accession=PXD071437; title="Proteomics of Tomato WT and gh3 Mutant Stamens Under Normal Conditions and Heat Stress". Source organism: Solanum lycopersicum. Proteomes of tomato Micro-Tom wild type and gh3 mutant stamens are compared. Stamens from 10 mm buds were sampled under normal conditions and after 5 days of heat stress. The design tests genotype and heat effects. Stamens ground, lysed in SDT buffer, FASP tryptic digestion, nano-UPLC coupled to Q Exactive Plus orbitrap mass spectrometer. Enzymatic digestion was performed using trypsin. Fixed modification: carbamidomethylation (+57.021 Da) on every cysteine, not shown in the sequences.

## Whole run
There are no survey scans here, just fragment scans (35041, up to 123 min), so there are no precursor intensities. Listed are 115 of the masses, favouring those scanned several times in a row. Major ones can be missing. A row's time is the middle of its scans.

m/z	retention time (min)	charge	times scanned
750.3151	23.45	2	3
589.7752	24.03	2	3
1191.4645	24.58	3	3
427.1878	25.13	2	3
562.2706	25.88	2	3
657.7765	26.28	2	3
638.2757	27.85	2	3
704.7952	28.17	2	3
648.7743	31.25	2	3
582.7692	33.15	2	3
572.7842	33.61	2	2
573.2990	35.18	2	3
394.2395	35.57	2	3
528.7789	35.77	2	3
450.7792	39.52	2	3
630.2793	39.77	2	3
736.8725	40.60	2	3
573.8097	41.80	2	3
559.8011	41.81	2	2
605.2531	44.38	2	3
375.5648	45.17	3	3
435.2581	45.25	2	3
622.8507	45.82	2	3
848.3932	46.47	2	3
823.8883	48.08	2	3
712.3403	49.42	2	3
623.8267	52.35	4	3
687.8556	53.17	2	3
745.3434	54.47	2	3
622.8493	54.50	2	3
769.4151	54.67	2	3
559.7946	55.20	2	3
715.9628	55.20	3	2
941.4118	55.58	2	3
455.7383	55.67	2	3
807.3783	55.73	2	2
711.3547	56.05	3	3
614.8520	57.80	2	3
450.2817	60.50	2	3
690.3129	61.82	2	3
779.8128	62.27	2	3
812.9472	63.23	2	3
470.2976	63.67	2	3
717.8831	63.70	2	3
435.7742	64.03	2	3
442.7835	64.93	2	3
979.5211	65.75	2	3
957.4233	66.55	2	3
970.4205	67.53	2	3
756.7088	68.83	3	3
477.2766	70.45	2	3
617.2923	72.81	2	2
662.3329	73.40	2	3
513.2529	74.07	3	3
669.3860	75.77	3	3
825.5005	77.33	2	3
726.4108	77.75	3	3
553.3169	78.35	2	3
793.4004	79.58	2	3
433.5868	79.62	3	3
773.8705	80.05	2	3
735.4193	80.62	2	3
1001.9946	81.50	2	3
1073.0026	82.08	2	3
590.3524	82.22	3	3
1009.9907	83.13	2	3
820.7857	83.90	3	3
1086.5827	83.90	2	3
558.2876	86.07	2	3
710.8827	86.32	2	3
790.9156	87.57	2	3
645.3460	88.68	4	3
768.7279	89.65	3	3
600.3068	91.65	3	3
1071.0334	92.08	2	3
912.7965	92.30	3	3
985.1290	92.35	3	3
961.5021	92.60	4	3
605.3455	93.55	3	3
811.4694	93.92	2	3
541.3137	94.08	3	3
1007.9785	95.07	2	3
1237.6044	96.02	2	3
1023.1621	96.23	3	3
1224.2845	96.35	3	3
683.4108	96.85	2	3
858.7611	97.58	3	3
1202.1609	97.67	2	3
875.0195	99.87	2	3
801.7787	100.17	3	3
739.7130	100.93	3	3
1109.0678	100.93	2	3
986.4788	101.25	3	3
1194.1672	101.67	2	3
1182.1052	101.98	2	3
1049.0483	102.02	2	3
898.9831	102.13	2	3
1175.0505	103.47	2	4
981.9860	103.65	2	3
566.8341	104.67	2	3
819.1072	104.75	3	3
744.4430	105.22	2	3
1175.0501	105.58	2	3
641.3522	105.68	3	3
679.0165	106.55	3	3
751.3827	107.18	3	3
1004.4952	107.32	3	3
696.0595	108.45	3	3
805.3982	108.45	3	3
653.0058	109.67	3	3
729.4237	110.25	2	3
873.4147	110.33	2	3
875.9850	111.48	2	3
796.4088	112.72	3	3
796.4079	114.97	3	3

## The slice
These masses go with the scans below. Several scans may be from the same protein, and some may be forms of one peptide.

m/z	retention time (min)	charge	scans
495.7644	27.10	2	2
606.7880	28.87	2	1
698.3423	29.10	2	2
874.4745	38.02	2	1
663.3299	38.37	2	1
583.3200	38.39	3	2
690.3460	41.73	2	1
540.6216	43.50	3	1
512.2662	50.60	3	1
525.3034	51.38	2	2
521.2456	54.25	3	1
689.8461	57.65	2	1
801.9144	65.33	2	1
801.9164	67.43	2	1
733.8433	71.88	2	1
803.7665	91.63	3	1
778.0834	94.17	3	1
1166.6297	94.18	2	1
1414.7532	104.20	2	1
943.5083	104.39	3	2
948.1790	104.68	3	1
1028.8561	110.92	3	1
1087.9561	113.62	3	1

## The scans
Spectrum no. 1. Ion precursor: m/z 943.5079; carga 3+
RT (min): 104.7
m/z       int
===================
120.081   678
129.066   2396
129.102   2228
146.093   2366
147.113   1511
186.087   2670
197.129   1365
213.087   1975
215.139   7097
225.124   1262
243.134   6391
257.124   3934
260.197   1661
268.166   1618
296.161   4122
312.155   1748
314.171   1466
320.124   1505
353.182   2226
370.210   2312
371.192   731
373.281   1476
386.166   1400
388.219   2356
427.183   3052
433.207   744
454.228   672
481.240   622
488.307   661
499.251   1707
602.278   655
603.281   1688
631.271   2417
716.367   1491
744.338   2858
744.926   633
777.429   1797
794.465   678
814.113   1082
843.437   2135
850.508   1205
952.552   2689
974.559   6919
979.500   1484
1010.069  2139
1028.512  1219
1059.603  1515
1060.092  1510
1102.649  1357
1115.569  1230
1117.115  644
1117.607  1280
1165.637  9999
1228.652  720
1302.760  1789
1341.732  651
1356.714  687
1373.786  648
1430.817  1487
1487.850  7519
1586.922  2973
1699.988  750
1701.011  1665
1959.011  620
Match: ELAGQPDVDGFLVGGASLKPEFIDIIK
Match confidence: 0.99
Peak identities:
Imm-F: 120.081
internal AG: 129.066
y(1)-H2O: 129.102
y(1): 147.113
internal GQ: 186.087
internal PD: 213.087
a(2): 215.139
b(2)-H2O: 225.124
b(2): 243.134
internal AGQ: 257.124
y(2): 260.197
b(3)-H2O: 296.161
internal PDV: 312.155
b(3): 314.171
internal DGF: 320.124
b(4)-H2O: 353.182
internal LAGQ: 370.210
b(4): 371.192
y(3): 373.281
internal PDVD: 427.183
internal DGFL: 433.207
b(5)-H2O: 481.240
y(4): 488.307
b(5): 499.251
internal PDVDGF: 631.271
y(16)++: 850.508
y(18)++: 952.552
y(8): 974.559
y(19)++: 1010.069
y(20)++: 1059.603
y(9): 1102.649
y(21)++: 1117.115
y(21)++ iso1: 1117.607
y(22)++: 1165.637
y(11): 1302.760
y(26)-NH3++: 1341.732
y(12): 1373.786
y(13): 1430.817
y(14): 1487.850
y(15): 1586.922
y(16): 1699.988

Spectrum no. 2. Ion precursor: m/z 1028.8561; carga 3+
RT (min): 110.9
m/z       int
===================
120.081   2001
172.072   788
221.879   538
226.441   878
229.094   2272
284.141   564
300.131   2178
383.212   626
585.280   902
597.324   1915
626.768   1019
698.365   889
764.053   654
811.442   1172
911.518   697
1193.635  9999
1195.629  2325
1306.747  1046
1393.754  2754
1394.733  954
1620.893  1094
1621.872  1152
Match: NGGAFTGEVSANM[+15.9949]LVNLSIPWVILGHSER
Match confidence: 0.90
Peak identities:
Imm-F: 120.081
b(2): 172.072
b(3): 229.094
y(5)-H2O++: 284.141
b(4): 300.131
y(5): 585.280
y(10)++: 597.324
y(6): 698.365
y(7): 811.442
y(10): 1193.635
y(11): 1306.747
y(12): 1393.754
y(14): 1620.893

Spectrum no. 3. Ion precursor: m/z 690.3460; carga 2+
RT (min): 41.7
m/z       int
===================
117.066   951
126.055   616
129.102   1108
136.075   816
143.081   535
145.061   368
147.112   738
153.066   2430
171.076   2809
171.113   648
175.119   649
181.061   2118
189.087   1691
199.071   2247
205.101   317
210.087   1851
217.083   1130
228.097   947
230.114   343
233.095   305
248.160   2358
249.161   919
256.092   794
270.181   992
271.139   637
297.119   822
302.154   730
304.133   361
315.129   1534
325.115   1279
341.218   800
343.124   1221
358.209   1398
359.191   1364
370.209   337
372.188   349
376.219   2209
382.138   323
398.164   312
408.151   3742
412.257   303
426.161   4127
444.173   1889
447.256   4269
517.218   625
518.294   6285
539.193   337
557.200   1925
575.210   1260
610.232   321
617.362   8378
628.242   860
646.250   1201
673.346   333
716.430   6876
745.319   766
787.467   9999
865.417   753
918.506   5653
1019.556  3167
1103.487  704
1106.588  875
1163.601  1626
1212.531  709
Match: ESGSTMAVVAAQTK
Match confidence: 0.99
Peak identities:
internal SG-CO: 117.066
y(1)-H2O: 129.102
internal AA: 143.081
internal SG: 145.061
y(1): 147.112
internal AV: 171.113
a(2): 189.087
b(2)-H2O: 199.071
internal TM-CO: 205.101
b(2): 217.083
internal QT: 230.114
internal TM: 233.095
y(2): 248.160
b(3)-H2O: 256.092
internal AVV: 270.181
internal AAQ: 271.139
internal MAV: 302.154
internal TMA: 304.133
internal AVVA: 341.218
b(4)-H2O: 343.124
y(3)-H2O: 358.209
y(3)-NH3: 359.191
internal VAAQ: 370.209
internal AAQT: 372.188
y(3): 376.219
b(5)-H2O: 444.173
y(4): 447.256
y(5): 518.294
b(6)-H2O: 575.210
y(6): 617.362
b(7)-H2O: 646.250
y(7): 716.430
b(8)-H2O: 745.319
y(8): 787.467
y(9): 918.506
y(10): 1019.556
y(11): 1106.588
y(12): 1163.601

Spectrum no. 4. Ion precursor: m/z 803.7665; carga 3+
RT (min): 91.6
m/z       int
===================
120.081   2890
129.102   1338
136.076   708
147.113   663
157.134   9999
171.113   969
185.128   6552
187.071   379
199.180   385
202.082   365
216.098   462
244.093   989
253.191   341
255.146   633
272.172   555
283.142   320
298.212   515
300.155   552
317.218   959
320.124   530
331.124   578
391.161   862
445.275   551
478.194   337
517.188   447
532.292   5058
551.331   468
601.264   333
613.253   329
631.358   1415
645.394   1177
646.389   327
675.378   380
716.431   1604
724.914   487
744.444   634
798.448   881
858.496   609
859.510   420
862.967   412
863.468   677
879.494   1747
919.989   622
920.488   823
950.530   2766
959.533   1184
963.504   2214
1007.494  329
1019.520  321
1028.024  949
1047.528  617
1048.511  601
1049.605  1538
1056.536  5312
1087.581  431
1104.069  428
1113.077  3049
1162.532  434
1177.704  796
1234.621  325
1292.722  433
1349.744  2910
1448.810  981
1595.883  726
Match: AILGESNEFVGDKVAYALSQGLK
Match confidence: 0.90
Peak identities:
Imm-F: 120.081
y(1)-H2O: 129.102
Imm-Y: 136.076
y(1): 147.113
a(2): 157.134
internal LG: 171.113
b(2): 185.128
internal GE: 187.071
internal SN: 202.082
internal SQ: 216.098
internal NE: 244.093
b(3): 298.212
internal LGE: 300.155
y(3): 317.218
internal ESN: 331.124
internal NEF: 391.161
y(4): 445.275
internal SNEF: 478.194
y(6): 645.394
y(13)++: 675.378
y(7): 716.431
y(14)++: 724.914
y(15)++: 798.448
y(16)++: 862.967
y(16)++ iso1: 863.468
y(8): 879.494
y(17)++: 919.989
y(17)++ iso1: 920.488
y(9): 950.530
y(18)++: 963.504
y(19)-NH3++: 1019.520
y(19)++: 1028.024
y(20)-H2O++: 1047.528
y(10): 1049.605
y(20)++: 1056.536
y(21)-H2O++: 1104.069
y(21)++: 1113.077
y(11): 1177.704
y(12): 1292.722
y(13): 1349.744
y(14): 1448.810
y(15): 1595.883

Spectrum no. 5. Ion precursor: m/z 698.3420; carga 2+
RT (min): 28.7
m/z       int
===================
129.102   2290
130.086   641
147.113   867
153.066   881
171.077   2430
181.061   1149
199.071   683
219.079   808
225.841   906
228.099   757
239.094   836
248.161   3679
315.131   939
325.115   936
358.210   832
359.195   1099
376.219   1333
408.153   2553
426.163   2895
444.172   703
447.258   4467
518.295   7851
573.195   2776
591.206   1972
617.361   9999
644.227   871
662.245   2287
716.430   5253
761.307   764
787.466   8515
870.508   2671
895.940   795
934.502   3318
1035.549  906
Against scan 3, this peptide measures about 15.99 Da heavier. The peaks in common include that scan's y(1), y(2), y(3), y(4), y(5), y(6), y(7) and y(8). Shifted by that mass: scan 3's y(9) to 934.502, y(10) to 1035.549.
Match: ESGSTM[+15.9949]AVVAAQTK
Match confidence: 0.99
Peak identities:
y(1)-H2O: 129.102
y(1)-NH3: 130.086
y(1): 147.113
b(2)-H2O: 199.071
internal M[+15.9949]A: 219.079
y(2): 248.161
y(3)-H2O: 358.210
y(3)-NH3: 359.195
y(3): 376.219
b(5)-H2O: 444.172
y(4): 447.258
y(5): 518.295
b(6)-H2O: 591.206
y(6): 617.361
b(7)-H2O: 662.245
y(7): 716.430
b(8)-H2O: 761.307
y(8): 787.466
y(9)-CH4SO: 870.508
y(9): 934.502
y(10): 1035.549

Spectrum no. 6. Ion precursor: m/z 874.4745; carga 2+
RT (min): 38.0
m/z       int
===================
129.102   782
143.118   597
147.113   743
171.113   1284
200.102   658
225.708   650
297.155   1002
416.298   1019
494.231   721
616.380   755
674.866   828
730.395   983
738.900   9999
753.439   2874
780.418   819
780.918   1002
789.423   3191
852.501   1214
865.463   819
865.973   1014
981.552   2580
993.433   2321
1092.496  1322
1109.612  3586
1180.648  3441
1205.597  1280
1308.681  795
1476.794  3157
Match: VATPAQAQEVHAELRK
Match confidence: 0.99
Peak identities:
y(1)-H2O: 129.102
a(2): 143.118
y(1): 147.113
b(2): 171.113
internal AQ: 200.102
internal PAQ: 297.155
y(3): 416.298
y(5): 616.380
y(13)-NH3++: 730.395
y(13)++: 738.900
y(6): 753.439
y(14)-H2O++: 780.418
y(14)-NH3++: 780.918
y(14)++: 789.423
y(7): 852.501
prec-H2O++: 865.463
prec-NH3++: 865.973
y(8): 981.552
y(9): 1109.612
y(10): 1180.648
y(11): 1308.681
y(13): 1476.794

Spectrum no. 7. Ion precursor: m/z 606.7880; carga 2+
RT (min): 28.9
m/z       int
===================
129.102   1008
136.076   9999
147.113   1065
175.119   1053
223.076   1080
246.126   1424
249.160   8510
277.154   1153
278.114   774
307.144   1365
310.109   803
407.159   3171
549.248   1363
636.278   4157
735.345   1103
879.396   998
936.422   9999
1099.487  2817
Match: IYGGSVSGANCK
Match confidence: 0.99
Peak identities:
y(1)-H2O: 129.102
Imm-Y: 136.076
y(1): 147.113
a(2): 249.160
b(2): 277.154
internal YGG: 278.114
y(2): 307.144
y(5): 549.248
y(6): 636.278
y(7): 735.345
y(9): 879.396
y(10): 936.422
y(11): 1099.487

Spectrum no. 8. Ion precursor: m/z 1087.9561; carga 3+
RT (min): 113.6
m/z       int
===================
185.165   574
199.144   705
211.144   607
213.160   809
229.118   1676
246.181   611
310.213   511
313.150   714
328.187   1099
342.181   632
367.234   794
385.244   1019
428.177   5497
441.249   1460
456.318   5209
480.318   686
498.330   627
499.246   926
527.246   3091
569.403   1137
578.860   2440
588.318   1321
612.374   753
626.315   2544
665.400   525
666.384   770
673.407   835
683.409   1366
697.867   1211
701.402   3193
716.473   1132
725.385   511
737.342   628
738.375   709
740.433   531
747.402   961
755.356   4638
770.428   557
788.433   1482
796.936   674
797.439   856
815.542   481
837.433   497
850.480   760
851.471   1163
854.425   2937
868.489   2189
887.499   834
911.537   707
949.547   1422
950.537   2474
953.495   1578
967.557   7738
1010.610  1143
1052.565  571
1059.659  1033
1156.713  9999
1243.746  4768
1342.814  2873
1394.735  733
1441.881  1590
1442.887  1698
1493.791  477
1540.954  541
Match: IVATLNAGQVPSQDVVEVVVSPPFVFLPLVK
Match confidence: 0.99
Peak identities:
a(2): 185.165
internal VV: 199.144
internal LP: 211.144
b(2): 213.160
internal VE: 229.118
y(2): 246.181
internal PLV: 310.213
internal PSQ: 313.150
internal VVE: 328.187
internal PPF: 342.181
b(4)-H2O: 367.234
b(4): 385.244
internal PSQD: 428.177
internal PPFV: 441.249
y(4): 456.318
b(5)-H2O: 480.318
b(5): 498.330
internal PSQDV: 527.246
y(5): 569.403
y(10)++: 578.860
internal PPFVF: 588.318
b(6): 612.374
internal PSQDVV: 626.315
b(7)-H2O: 665.400
b(7)-NH3: 666.384
b(7): 683.409
internal PPFVFL: 701.402
y(6): 716.473
b(8): 740.433
y(7): 815.542
b(9)-H2O: 850.480
b(9)-NH3: 851.471
b(9): 868.489
b(10)-H2O: 949.547
b(10)-NH3: 950.537
b(10): 967.557
y(9): 1059.659
y(10): 1156.713
y(11): 1243.746
y(12): 1342.814
b(14): 1394.735
y(13): 1441.881
y(13) iso1: 1442.887
b(15): 1493.791
y(14): 1540.954

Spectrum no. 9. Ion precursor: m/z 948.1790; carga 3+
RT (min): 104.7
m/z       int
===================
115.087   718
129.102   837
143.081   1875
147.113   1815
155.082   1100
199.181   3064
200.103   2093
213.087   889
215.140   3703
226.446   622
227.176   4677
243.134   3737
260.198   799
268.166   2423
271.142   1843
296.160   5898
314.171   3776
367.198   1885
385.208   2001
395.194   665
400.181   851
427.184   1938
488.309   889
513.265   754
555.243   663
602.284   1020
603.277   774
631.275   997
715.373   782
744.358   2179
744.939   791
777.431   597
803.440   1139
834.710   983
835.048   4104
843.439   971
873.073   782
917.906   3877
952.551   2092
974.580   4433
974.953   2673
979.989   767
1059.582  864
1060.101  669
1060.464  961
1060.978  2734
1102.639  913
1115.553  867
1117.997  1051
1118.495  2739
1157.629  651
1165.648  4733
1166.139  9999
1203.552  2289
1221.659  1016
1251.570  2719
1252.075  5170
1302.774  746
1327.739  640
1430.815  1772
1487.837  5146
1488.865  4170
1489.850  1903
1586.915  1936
Match: ELAAQPDVDGFLVGGASLKPEFIDIIK
Match confidence: 0.99
Peak identities:
y(1)-H2O: 129.102
y(1): 147.113
a(2): 215.140
b(2): 243.134
y(2): 260.198
internal AAQ: 271.142
b(3)-H2O: 296.160
b(3): 314.171
b(4)-H2O: 367.198
b(4): 385.208
internal PDVD: 427.184
y(4): 488.309
b(5): 513.265
internal PEFID: 602.284
internal PDVDGF: 631.275
y(18)++: 952.551
y(20)++: 1059.582
y(9): 1102.639
y(22)++: 1165.648
y(11): 1302.774
y(13): 1430.815
y(14): 1487.837
y(15): 1586.915

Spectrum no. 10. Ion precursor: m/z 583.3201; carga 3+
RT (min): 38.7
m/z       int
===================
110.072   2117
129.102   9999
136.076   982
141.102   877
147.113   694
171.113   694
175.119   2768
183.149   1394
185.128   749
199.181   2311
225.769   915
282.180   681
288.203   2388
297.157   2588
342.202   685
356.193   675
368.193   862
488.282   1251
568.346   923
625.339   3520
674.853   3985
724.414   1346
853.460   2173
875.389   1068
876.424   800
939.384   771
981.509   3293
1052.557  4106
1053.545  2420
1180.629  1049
Match: KVATPAQAQEVHAELR
Match confidence: 0.99
Peak identities:
Imm-H: 110.072
b(3)-H2O++: 141.102
internal VA: 171.113
y(1): 175.119
b(3)-NH3: 282.180
y(2): 288.203
internal PAQ: 297.157
internal PAQA: 368.193
y(4): 488.282
b(6): 568.346
y(5): 625.339
y(12)++: 674.853
y(6): 724.414
y(7): 853.460
y(8): 981.509
y(9): 1052.557
y(10): 1180.629

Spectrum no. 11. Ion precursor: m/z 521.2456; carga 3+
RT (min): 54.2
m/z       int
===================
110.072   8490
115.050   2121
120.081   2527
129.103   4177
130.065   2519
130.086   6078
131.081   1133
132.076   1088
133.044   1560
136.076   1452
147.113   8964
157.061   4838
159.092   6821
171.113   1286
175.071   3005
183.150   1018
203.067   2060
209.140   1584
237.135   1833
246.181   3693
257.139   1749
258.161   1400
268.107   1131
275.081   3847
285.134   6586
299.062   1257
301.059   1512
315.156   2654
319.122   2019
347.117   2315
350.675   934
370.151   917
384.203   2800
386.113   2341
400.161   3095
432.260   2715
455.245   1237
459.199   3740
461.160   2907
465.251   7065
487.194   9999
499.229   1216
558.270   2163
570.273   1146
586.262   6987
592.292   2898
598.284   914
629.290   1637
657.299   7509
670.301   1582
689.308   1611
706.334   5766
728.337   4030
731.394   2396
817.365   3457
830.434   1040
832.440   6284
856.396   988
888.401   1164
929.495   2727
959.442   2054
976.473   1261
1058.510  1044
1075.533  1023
Match: SDFHVAAQNCWVK
Match confidence: 0.99
Peak identities:
Imm-H: 110.072
Imm-F: 120.081
y(1)-H2O: 129.103
y(1)-NH3: 130.086
Imm-C(cam): 133.044
y(1): 147.113
Imm-W: 159.092
internal VA: 171.113
a(2): 175.071
b(2): 203.067
internal HV-CO: 209.140
internal HV: 237.135
y(2): 246.181
internal FH-CO: 257.139
internal NC: 275.081
internal FH: 285.134
internal CW-CO: 319.122
internal CW: 347.117
internal FHV: 384.203
internal DFH: 400.161
y(3): 432.260
a(4): 459.199
internal NCW: 461.160
b(4): 487.194
internal DFHV: 499.229
a(5): 558.270
b(5): 586.262
y(4): 592.292
y(10)-NH3++: 598.284
b(6): 657.299
y(5)-NH3: 689.308
y(5): 706.334
b(7): 728.337
y(6)-NH3: 817.365
b(8): 856.396
y(7)-NH3: 888.401
y(8)-NH3: 959.442
y(8): 976.473
y(9)-NH3: 1058.510
y(9): 1075.533
Looks chimeric with: LPTDENLLK, charge 2, m/z 521.79; its peaks: b(6) 670.301, y(6) 731.394, y(7) 832.440, y(8) 929.495

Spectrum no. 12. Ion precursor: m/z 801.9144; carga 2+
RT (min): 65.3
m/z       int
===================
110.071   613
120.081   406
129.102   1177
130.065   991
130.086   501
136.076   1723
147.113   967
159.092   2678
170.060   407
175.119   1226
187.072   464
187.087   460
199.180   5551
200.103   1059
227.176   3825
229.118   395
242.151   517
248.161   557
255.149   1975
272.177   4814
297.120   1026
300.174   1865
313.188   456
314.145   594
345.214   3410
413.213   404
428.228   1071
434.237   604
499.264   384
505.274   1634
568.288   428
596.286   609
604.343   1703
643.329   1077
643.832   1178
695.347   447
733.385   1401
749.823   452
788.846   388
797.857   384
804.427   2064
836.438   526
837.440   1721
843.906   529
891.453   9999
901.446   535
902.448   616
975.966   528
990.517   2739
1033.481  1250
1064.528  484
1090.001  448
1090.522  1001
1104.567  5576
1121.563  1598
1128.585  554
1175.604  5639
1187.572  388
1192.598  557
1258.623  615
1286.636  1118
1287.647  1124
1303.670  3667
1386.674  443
Match: WLQANVSAEVAASTR
Match confidence: 0.99
Peak identities:
Imm-W: 159.092
y(1): 175.119
internal QA: 200.103
internal EV: 229.118
internal LQ: 242.151
a(2): 272.177
b(2): 300.174
internal LQA: 313.188
internal QAN: 314.145
internal QANV: 413.213
b(3): 428.228
y(4): 434.237
b(4): 499.264
y(5): 505.274
b(5)-NH3: 596.286
y(6): 604.343
y(13)-H2O++: 643.329
y(13)-H2O++ iso1: 643.832
b(6)-NH3: 695.347
y(7): 733.385
y(8): 804.427
y(9): 891.453
y(10): 990.517
y(11): 1104.567
y(12): 1175.604
y(13)-NH3: 1286.636
y(13)-NH3 iso1: 1287.647
y(13): 1303.670
Looks chimeric with: IIIDTYGGWGAHGGGAFSGKDPTK, charge 3, m/z 802.40; its peaks: y(1) 147.113, b(2) 227.176, y(2) 248.161, y(3) 345.214, y(12) 1121.563, y(13) 1258.623, y(15) 1386.674

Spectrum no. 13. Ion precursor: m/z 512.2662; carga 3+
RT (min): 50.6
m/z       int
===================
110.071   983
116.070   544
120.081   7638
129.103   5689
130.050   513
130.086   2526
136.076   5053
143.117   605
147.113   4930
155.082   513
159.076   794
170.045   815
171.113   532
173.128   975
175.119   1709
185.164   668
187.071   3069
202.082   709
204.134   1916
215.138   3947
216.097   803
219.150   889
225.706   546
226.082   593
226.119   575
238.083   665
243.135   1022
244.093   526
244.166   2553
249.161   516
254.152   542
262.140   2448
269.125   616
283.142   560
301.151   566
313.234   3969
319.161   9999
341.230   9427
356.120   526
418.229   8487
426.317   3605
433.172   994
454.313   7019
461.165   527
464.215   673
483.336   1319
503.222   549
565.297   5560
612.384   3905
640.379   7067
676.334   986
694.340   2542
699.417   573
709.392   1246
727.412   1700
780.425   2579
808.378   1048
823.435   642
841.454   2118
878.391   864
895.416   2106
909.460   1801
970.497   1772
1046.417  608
Match: RAILGESNEFVGDK
Match confidence: 0.99
Peak identities:
Imm-F: 120.081
y(1)-H2O: 129.103
y(1)-NH3: 130.086
internal LG-CO: 143.117
y(1): 147.113
internal GE-CO: 159.076
internal LG: 171.113
internal GE: 187.071
internal SN: 202.082
internal NE-CO: 216.097
b(4)-NH3++: 219.150
internal NE-H2O: 226.082
internal NE: 244.093
y(2): 262.140
y(3)-H2O: 301.151
a(3): 313.234
y(3): 319.161
b(3): 341.230
y(4): 418.229
a(4): 426.317
b(4): 454.313
y(5): 565.297
a(6): 612.384
b(6): 640.379
y(6)-H2O: 676.334
y(6): 694.340
a(7): 699.417
b(7): 727.412
y(7): 808.378
b(8)-H2O: 823.435
b(8): 841.454
y(8)-NH3: 878.391
y(8): 895.416
b(9): 970.497

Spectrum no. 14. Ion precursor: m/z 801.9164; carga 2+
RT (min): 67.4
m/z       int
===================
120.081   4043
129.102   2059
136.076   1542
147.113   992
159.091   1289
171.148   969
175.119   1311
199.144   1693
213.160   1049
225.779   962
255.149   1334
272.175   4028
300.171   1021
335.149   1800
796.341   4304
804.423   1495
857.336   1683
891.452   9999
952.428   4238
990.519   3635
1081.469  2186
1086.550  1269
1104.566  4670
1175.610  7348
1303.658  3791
Same precursor as scan 12, but 2 min later. Shared peaks include that scan's b(2), y(1), y(8), y(9), y(10), y(11), y(12) and y(13).
Match: WLQANVSAEVAASTR
Match confidence: 0.99
Peak identities:
Imm-W: 159.091
y(1): 175.119
a(2): 272.175
b(2): 300.171
y(8): 804.423
y(9): 891.452
y(10): 990.519
y(11)-H2O: 1086.550
y(11): 1104.566
y(12): 1175.610
y(13): 1303.658

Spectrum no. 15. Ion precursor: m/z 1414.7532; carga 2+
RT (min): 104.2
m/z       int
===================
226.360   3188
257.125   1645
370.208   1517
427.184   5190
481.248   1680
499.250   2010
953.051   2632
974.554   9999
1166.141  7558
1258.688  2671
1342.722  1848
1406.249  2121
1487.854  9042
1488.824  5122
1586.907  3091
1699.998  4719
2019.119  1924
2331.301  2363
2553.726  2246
The same neutral mass as scan 1, in a different charge state. Shared peaks include scan 1's b(5), y(8), y(14), y(15) and y(16).
Match: ELAGQPDVDGFLVGGASLKPEFIDIIK
Match confidence: 0.60
Peak identities:
internal AGQ: 257.125
internal LAGQ: 370.208
internal PDVD: 427.184
b(5): 499.250
y(8): 974.554
prec-NH3++: 1406.249
y(14): 1487.854
y(15): 1586.907
y(16): 1699.998
y(19): 2019.119

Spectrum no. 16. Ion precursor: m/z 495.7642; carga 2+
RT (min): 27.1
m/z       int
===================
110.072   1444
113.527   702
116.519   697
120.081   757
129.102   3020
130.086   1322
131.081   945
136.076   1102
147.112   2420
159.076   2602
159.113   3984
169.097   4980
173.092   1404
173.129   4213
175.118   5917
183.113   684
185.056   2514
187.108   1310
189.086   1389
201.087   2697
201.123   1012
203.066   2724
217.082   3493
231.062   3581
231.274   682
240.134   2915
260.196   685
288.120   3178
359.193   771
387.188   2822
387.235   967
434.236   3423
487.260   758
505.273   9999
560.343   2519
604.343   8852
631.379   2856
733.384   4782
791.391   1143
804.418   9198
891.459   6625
Compared with scan 12, this peptide measures about 612.30 Da lighter. Shared peaks include scan 12's y(1), y(4), y(5), y(6), y(7), y(8) and y(9).
Match: VSAEVAASTR
Match confidence: 0.99
Peak identities:
internal SA-CO: 131.081
internal SA: 159.076
a(2): 159.113
b(2)-H2O: 169.097
internal AE-CO: 173.092
y(1): 175.118
b(2): 187.108
internal ST: 189.086
internal AE: 201.087
b(3)-H2O: 240.134
internal SAE: 288.120
a(4): 359.193
b(4): 387.188
y(4): 434.236
y(5): 505.273
y(6): 604.343
y(7): 733.384
y(8): 804.418
y(9): 891.459

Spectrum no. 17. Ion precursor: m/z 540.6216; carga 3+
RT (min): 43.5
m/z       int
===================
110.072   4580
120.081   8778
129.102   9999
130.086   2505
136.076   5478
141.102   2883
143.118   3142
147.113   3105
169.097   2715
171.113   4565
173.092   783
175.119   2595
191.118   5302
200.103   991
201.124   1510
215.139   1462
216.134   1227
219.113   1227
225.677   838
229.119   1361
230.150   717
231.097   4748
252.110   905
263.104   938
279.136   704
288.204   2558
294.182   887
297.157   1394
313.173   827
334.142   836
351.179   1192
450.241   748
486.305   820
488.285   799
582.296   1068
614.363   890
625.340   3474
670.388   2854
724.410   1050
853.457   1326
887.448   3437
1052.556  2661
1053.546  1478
Compared with scan 6, this peptide measures about 128.09 Da lighter. Recurring here: that scan's b(2). Shifted by that mass: scan 6's y(3) to 288.204 (y(2) here), y(5) to 488.285 (y(4) here), y(6) to 625.340 (y(5) here), y(7) to 724.410 (y(6) here), y(8) to 853.457 (y(7) here).
Match: VATPAQAQEVHAELR
Match confidence: 0.99
Peak identities:
Imm-H: 110.072
a(2): 143.118
b(2): 171.113
y(1): 175.119
y(2): 288.204
internal PAQ: 297.157
y(5)++: 313.173
y(12)+++: 450.241
y(4): 488.285
y(10)-NH3++: 582.296
y(5): 625.340
y(6): 724.410
y(7): 853.457
y(9): 1052.556

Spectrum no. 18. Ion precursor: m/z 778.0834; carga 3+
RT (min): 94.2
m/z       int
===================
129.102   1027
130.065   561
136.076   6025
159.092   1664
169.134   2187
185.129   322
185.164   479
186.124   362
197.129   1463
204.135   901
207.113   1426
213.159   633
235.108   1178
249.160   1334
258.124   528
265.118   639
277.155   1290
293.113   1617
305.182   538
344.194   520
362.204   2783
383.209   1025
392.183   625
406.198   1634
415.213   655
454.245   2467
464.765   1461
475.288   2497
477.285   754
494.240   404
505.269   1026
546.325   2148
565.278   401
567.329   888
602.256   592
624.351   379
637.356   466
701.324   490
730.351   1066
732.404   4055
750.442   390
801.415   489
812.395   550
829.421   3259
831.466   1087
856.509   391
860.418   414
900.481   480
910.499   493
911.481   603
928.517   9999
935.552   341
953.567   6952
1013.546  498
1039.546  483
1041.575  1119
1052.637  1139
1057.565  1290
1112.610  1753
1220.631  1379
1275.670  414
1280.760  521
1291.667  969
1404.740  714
Match: VKDWSNVVIAYEPVWAIGTGK
Match confidence: 0.99
Peak identities:
y(1)-H2O: 129.102
Imm-Y: 136.076
Imm-W: 159.092
internal PV-CO: 169.134
internal IA: 185.129
internal VI-CO: 185.164
y(2)-H2O: 186.124
internal PV: 197.129
y(2): 204.135
internal AY-CO: 207.113
internal VI: 213.159
internal AY: 235.108
internal WA: 258.124
internal YE-CO: 265.118
internal YE: 293.113
y(3): 305.182
y(4)-H2O: 344.194
y(4): 362.204
internal PVW: 383.209
b(7)++: 415.213
internal PVWA: 454.245
y(9)++: 464.765
y(5): 475.288
y(6): 546.325
internal PVWAI: 567.329
internal PVWAIG: 624.351
b(6): 730.351
y(7): 732.404
b(7)-NH3: 812.395
b(7): 829.421
y(8): 831.466
y(9): 928.517
b(9): 1041.575
y(10): 1057.565
b(10): 1112.610
y(11): 1220.631
b(11): 1275.670
y(12): 1291.667

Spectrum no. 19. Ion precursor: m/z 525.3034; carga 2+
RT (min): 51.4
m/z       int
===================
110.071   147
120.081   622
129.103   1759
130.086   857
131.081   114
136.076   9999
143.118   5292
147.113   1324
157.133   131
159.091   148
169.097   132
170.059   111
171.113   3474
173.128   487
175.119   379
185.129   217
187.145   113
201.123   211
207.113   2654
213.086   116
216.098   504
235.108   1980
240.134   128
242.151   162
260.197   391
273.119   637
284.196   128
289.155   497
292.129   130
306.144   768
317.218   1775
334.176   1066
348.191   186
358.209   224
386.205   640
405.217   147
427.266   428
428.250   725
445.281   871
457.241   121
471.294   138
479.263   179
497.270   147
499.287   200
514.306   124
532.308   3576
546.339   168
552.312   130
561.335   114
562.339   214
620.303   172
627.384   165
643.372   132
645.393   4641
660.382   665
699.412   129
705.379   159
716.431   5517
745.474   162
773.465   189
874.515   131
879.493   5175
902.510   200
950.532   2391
Against scan 4, the neutral mass is about 1359.69 Da lighter. The peaks in common include that scan's y(1), y(3), y(4), y(6), y(7), y(8) and y(9).
Match: VAYALSQGLK
Match confidence: 0.99
Peak identities:
y(1)-H2O: 129.103
y(1)-NH3: 130.086
Imm-Y: 136.076
a(2): 143.118
y(1): 147.113
internal AL-CO: 157.133
b(2): 171.113
internal LS-CO: 173.128
internal AL: 185.129
internal LS: 201.123
internal AY-CO: 207.113
internal SQ: 216.098
internal AY: 235.108
y(2): 260.197
internal SQG: 273.119
internal AYA: 306.144
y(3): 317.218
b(3): 334.176
internal YAL: 348.191
internal LSQG: 386.205
b(4): 405.217
y(4)-H2O: 427.266
y(4)-NH3: 428.250
y(4): 445.281
y(5): 532.308
y(6)-H2O: 627.384
y(6): 645.393
y(7): 716.431
y(8): 879.493
y(9): 950.532

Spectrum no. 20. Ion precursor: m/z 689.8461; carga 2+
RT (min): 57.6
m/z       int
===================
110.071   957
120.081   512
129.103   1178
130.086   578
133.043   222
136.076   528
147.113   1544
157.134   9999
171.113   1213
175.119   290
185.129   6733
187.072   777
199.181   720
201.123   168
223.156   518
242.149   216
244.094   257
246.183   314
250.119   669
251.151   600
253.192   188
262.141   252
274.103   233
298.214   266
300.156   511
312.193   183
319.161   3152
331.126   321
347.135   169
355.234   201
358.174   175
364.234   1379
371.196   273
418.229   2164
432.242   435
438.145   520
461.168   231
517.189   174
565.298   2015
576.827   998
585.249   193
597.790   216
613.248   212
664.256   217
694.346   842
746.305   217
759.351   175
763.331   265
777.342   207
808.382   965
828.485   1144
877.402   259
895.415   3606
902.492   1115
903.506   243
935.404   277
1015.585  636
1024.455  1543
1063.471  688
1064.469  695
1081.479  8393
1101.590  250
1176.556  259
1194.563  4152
Compared with scan 13, this peptide measures about 156.10 Da lighter. The peaks in common include that scan's y(1), y(2), y(3), y(4), y(5), y(6), y(7) and y(8). Moved by the same mass: scan 13's b(3) to 185.129 (b(2) here), b(4) to 298.214 (b(3) here).
Match: AILGESNEFVGDK
Match confidence: 0.99
Peak identities:
Imm-F: 120.081
y(1)-H2O: 129.103
y(1)-NH3: 130.086
y(1): 147.113
a(2): 157.134
internal LG: 171.113
b(2): 185.129
internal GE: 187.072
internal NE: 244.094
y(2): 262.141
internal GES: 274.103
b(3): 298.214
internal LGE: 300.156
y(3): 319.161
internal ESN: 331.126
b(4): 355.234
y(4): 418.229
y(5): 565.298
y(11)++: 597.790
y(6): 694.346
y(7): 808.382
y(8)-H2O: 877.402
y(8): 895.415
y(9): 1024.455
y(10)-H2O: 1063.471
y(10)-H2O iso1: 1064.469
y(10): 1081.479
y(11)-H2O: 1176.556
y(11): 1194.563
Looks chimeric with: LIHISQAAIGEVK, charge 2, m/z 689.91; its peaks: y(2) 246.183, b(3) 364.234, y(4) 432.242, y(9) 902.492, y(10) 1015.585

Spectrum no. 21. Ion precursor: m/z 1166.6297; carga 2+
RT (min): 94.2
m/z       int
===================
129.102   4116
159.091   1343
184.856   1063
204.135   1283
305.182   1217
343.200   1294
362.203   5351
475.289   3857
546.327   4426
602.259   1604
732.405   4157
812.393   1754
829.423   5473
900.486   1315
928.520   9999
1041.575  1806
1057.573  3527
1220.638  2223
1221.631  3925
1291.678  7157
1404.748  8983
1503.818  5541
The same neutral mass as scan 18, at another charge and at about the same time. Shared peaks include that scan's y(4), y(5), y(6), y(7), y(9), y(10), y(11) and y(12).
Match: VKDWSNVVIAYEPVWAIGTGK
Match confidence: 0.90
Peak identities:
y(1)-H2O: 129.102
Imm-W: 159.091
y(2): 204.135
y(3): 305.182
b(3): 343.200
y(4): 362.203
y(5): 475.289
y(6): 546.327
y(7): 732.405
b(7)-NH3: 812.393
b(7): 829.423
y(9): 928.520
b(9): 1041.575
y(10): 1057.573
y(11): 1220.638
y(12): 1291.678
y(13): 1404.748
y(14): 1503.818

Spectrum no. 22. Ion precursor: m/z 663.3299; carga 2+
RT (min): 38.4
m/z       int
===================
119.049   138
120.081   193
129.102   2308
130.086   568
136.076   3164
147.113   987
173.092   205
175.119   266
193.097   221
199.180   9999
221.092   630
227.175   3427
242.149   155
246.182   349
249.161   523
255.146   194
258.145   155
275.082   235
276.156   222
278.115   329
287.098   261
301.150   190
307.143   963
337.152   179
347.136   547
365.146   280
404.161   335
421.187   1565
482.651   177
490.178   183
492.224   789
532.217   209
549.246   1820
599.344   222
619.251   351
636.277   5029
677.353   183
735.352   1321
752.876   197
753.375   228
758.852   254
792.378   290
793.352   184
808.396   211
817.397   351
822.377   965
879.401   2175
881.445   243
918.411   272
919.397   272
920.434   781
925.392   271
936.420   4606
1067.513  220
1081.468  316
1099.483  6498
Compared with scan 7, this peptide measures about 113.08 Da heavier. Recurring here: scan 7's y(1), y(2), y(5), y(6), y(7), y(9), y(10) and y(11).
Match: IIYGGSVSGANCK
Match confidence: 0.99
Peak identities:
y(1)-H2O: 129.102
y(1)-NH3: 130.086
Imm-Y: 136.076
y(1): 147.113
internal YG-CO: 193.097
a(2): 199.180
internal YG: 221.092
b(2): 227.175
internal NC: 275.082
internal YGG: 278.115
internal GGSV: 301.150
y(2): 307.143
internal YGGS: 365.146
y(3)-NH3: 404.161
y(3): 421.187
y(4): 492.224
y(5)-NH3: 532.217
y(5): 549.246
y(6)-NH3: 619.251
y(6): 636.277
y(7): 735.352
y(8): 822.377
y(9): 879.401
y(10)-H2O: 918.411
y(10)-NH3: 919.397
y(10): 936.420
y(11)-H2O: 1081.468
y(11): 1099.483

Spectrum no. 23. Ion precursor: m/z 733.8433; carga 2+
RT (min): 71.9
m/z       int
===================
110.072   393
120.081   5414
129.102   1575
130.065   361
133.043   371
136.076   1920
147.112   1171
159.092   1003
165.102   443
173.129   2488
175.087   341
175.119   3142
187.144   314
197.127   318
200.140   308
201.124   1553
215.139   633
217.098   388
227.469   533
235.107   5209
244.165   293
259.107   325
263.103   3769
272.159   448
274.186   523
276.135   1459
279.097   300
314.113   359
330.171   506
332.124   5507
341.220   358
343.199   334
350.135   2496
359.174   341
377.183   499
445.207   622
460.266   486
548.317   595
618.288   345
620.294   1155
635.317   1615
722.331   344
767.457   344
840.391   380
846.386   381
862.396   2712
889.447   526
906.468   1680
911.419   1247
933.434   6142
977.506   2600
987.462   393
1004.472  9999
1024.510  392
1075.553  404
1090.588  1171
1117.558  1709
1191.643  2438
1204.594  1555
Match: DFSIAAQNCWVR
Match confidence: 0.99
Peak identities:
Imm-F: 120.081
Imm-C(cam): 133.043
Imm-W: 159.092
internal SI-CO: 173.129
y(1): 175.119
internal SI: 201.124
a(2): 235.107
b(2): 263.103
internal SIA: 272.159
y(2): 274.186
b(3)-H2O: 332.124
internal SIAA: 343.199
b(3): 350.135
b(4)-H2O: 445.207
y(3): 460.266
y(4): 620.294
y(6): 862.396
y(7): 933.434
y(8): 1004.472
y(9): 1117.558
y(10): 1204.594

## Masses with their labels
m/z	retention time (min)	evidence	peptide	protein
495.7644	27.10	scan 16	VSAEVAASTR	Triosephosphate isomerase, cytosolic (A0A3Q7FZI5)
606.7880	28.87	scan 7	IYGGSVSGANCK	Triosephosphate isomerase, cytosolic (A0A3Q7FZI5)
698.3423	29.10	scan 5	ESGSTM[+15.9949]AVVAAQTK	Triosephosphate isomerase, cytosolic (A0A3Q7FZI5)
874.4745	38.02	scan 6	VATPAQAQEVHAELRK	Triosephosphate isomerase, cytosolic (A0A3Q7FZI5)
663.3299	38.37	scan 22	IIYGGSVSGANCK	Triosephosphate isomerase, cytosolic (A0A3Q7FZI5)
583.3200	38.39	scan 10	KVATPAQAQEVHAELR	Triosephosphate isomerase, cytosolic (A0A3Q7FZI5)
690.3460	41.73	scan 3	ESGSTMAVVAAQTK	Triosephosphate isomerase, cytosolic (A0A3Q7FZI5)
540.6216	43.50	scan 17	VATPAQAQEVHAELR	Triosephosphate isomerase, cytosolic (A0A3Q7FZI5)
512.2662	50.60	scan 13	RAILGESNEFVGDK	Triosephosphate isomerase, cytosolic (A0A3Q7FZI5)
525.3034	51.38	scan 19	VAYALSQGLK	Triosephosphate isomerase, cytosolic (A0A3Q7FZI5)
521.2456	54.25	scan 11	SDFHVAAQNCWVK	Triosephosphate isomerase, cytosolic (A0A3Q7FZI5)
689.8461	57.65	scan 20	AILGESNEFVGDK	Triosephosphate isomerase, cytosolic (A0A3Q7FZI5)
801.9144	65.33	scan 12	WLQANVSAEVAASTR	Triosephosphate isomerase, cytosolic (A0A3Q7FZI5)
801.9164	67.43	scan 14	WLQANVSAEVAASTR	Triosephosphate isomerase, cytosolic (A0A3Q7FZI5)
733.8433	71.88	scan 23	DFSIAAQNCWVR	a variant or close relative of Triosephosphate isomerase, cytosolic (A0A3Q7FZI5)
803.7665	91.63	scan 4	AILGESNEFVGDKVAYALSQGLK	Triosephosphate isomerase, cytosolic (A0A3Q7FZI5)
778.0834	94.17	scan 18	VKDWSNVVIAYEPVWAIGTGK	Triosephosphate isomerase, cytosolic (A0A3Q7FZI5)
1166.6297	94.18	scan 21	VKDWSNVVIAYEPVWAIGTGK	Triosephosphate isomerase, cytosolic (A0A3Q7FZI5)
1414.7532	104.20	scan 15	ELAGQPDVDGFLVGGASLKPEFIDIIK (uncertain)	Triosephosphate isomerase, cytosolic (A0A3Q7FZI5), if the peptide is right
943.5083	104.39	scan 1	ELAGQPDVDGFLVGGASLKPEFIDIIK	Triosephosphate isomerase, cytosolic (A0A3Q7FZI5)
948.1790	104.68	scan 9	ELAAQPDVDGFLVGGASLKPEFIDIIK	a variant or close relative of Triosephosphate isomerase, cytosolic (A0A3Q7FZI5)
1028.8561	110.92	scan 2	NGGAFTGEVSANM[+15.9949]LVNLSIPWVILGHSER	Triosephosphate isomerase, cytosolic (A0A3Q7FZI5)
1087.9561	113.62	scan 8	IVATLNAGQVPSQDVVEVVVSPPFVFLPLVK	Triosephosphate isomerase, cytosolic (A0A3Q7FZI5)

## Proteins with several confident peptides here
- Scans 1, 2, 3, 4, 5, 6, 7, 8, 9, 10, 11, 12, 13, 14, 16, 17, 18, 19, 20, 21, 22 and 23: 19 peptides of Triosephosphate isomerase, cytosolic (LOC101260332, A0A3Q7FZI5) or of its close relatives. Scan 15 may belong here too.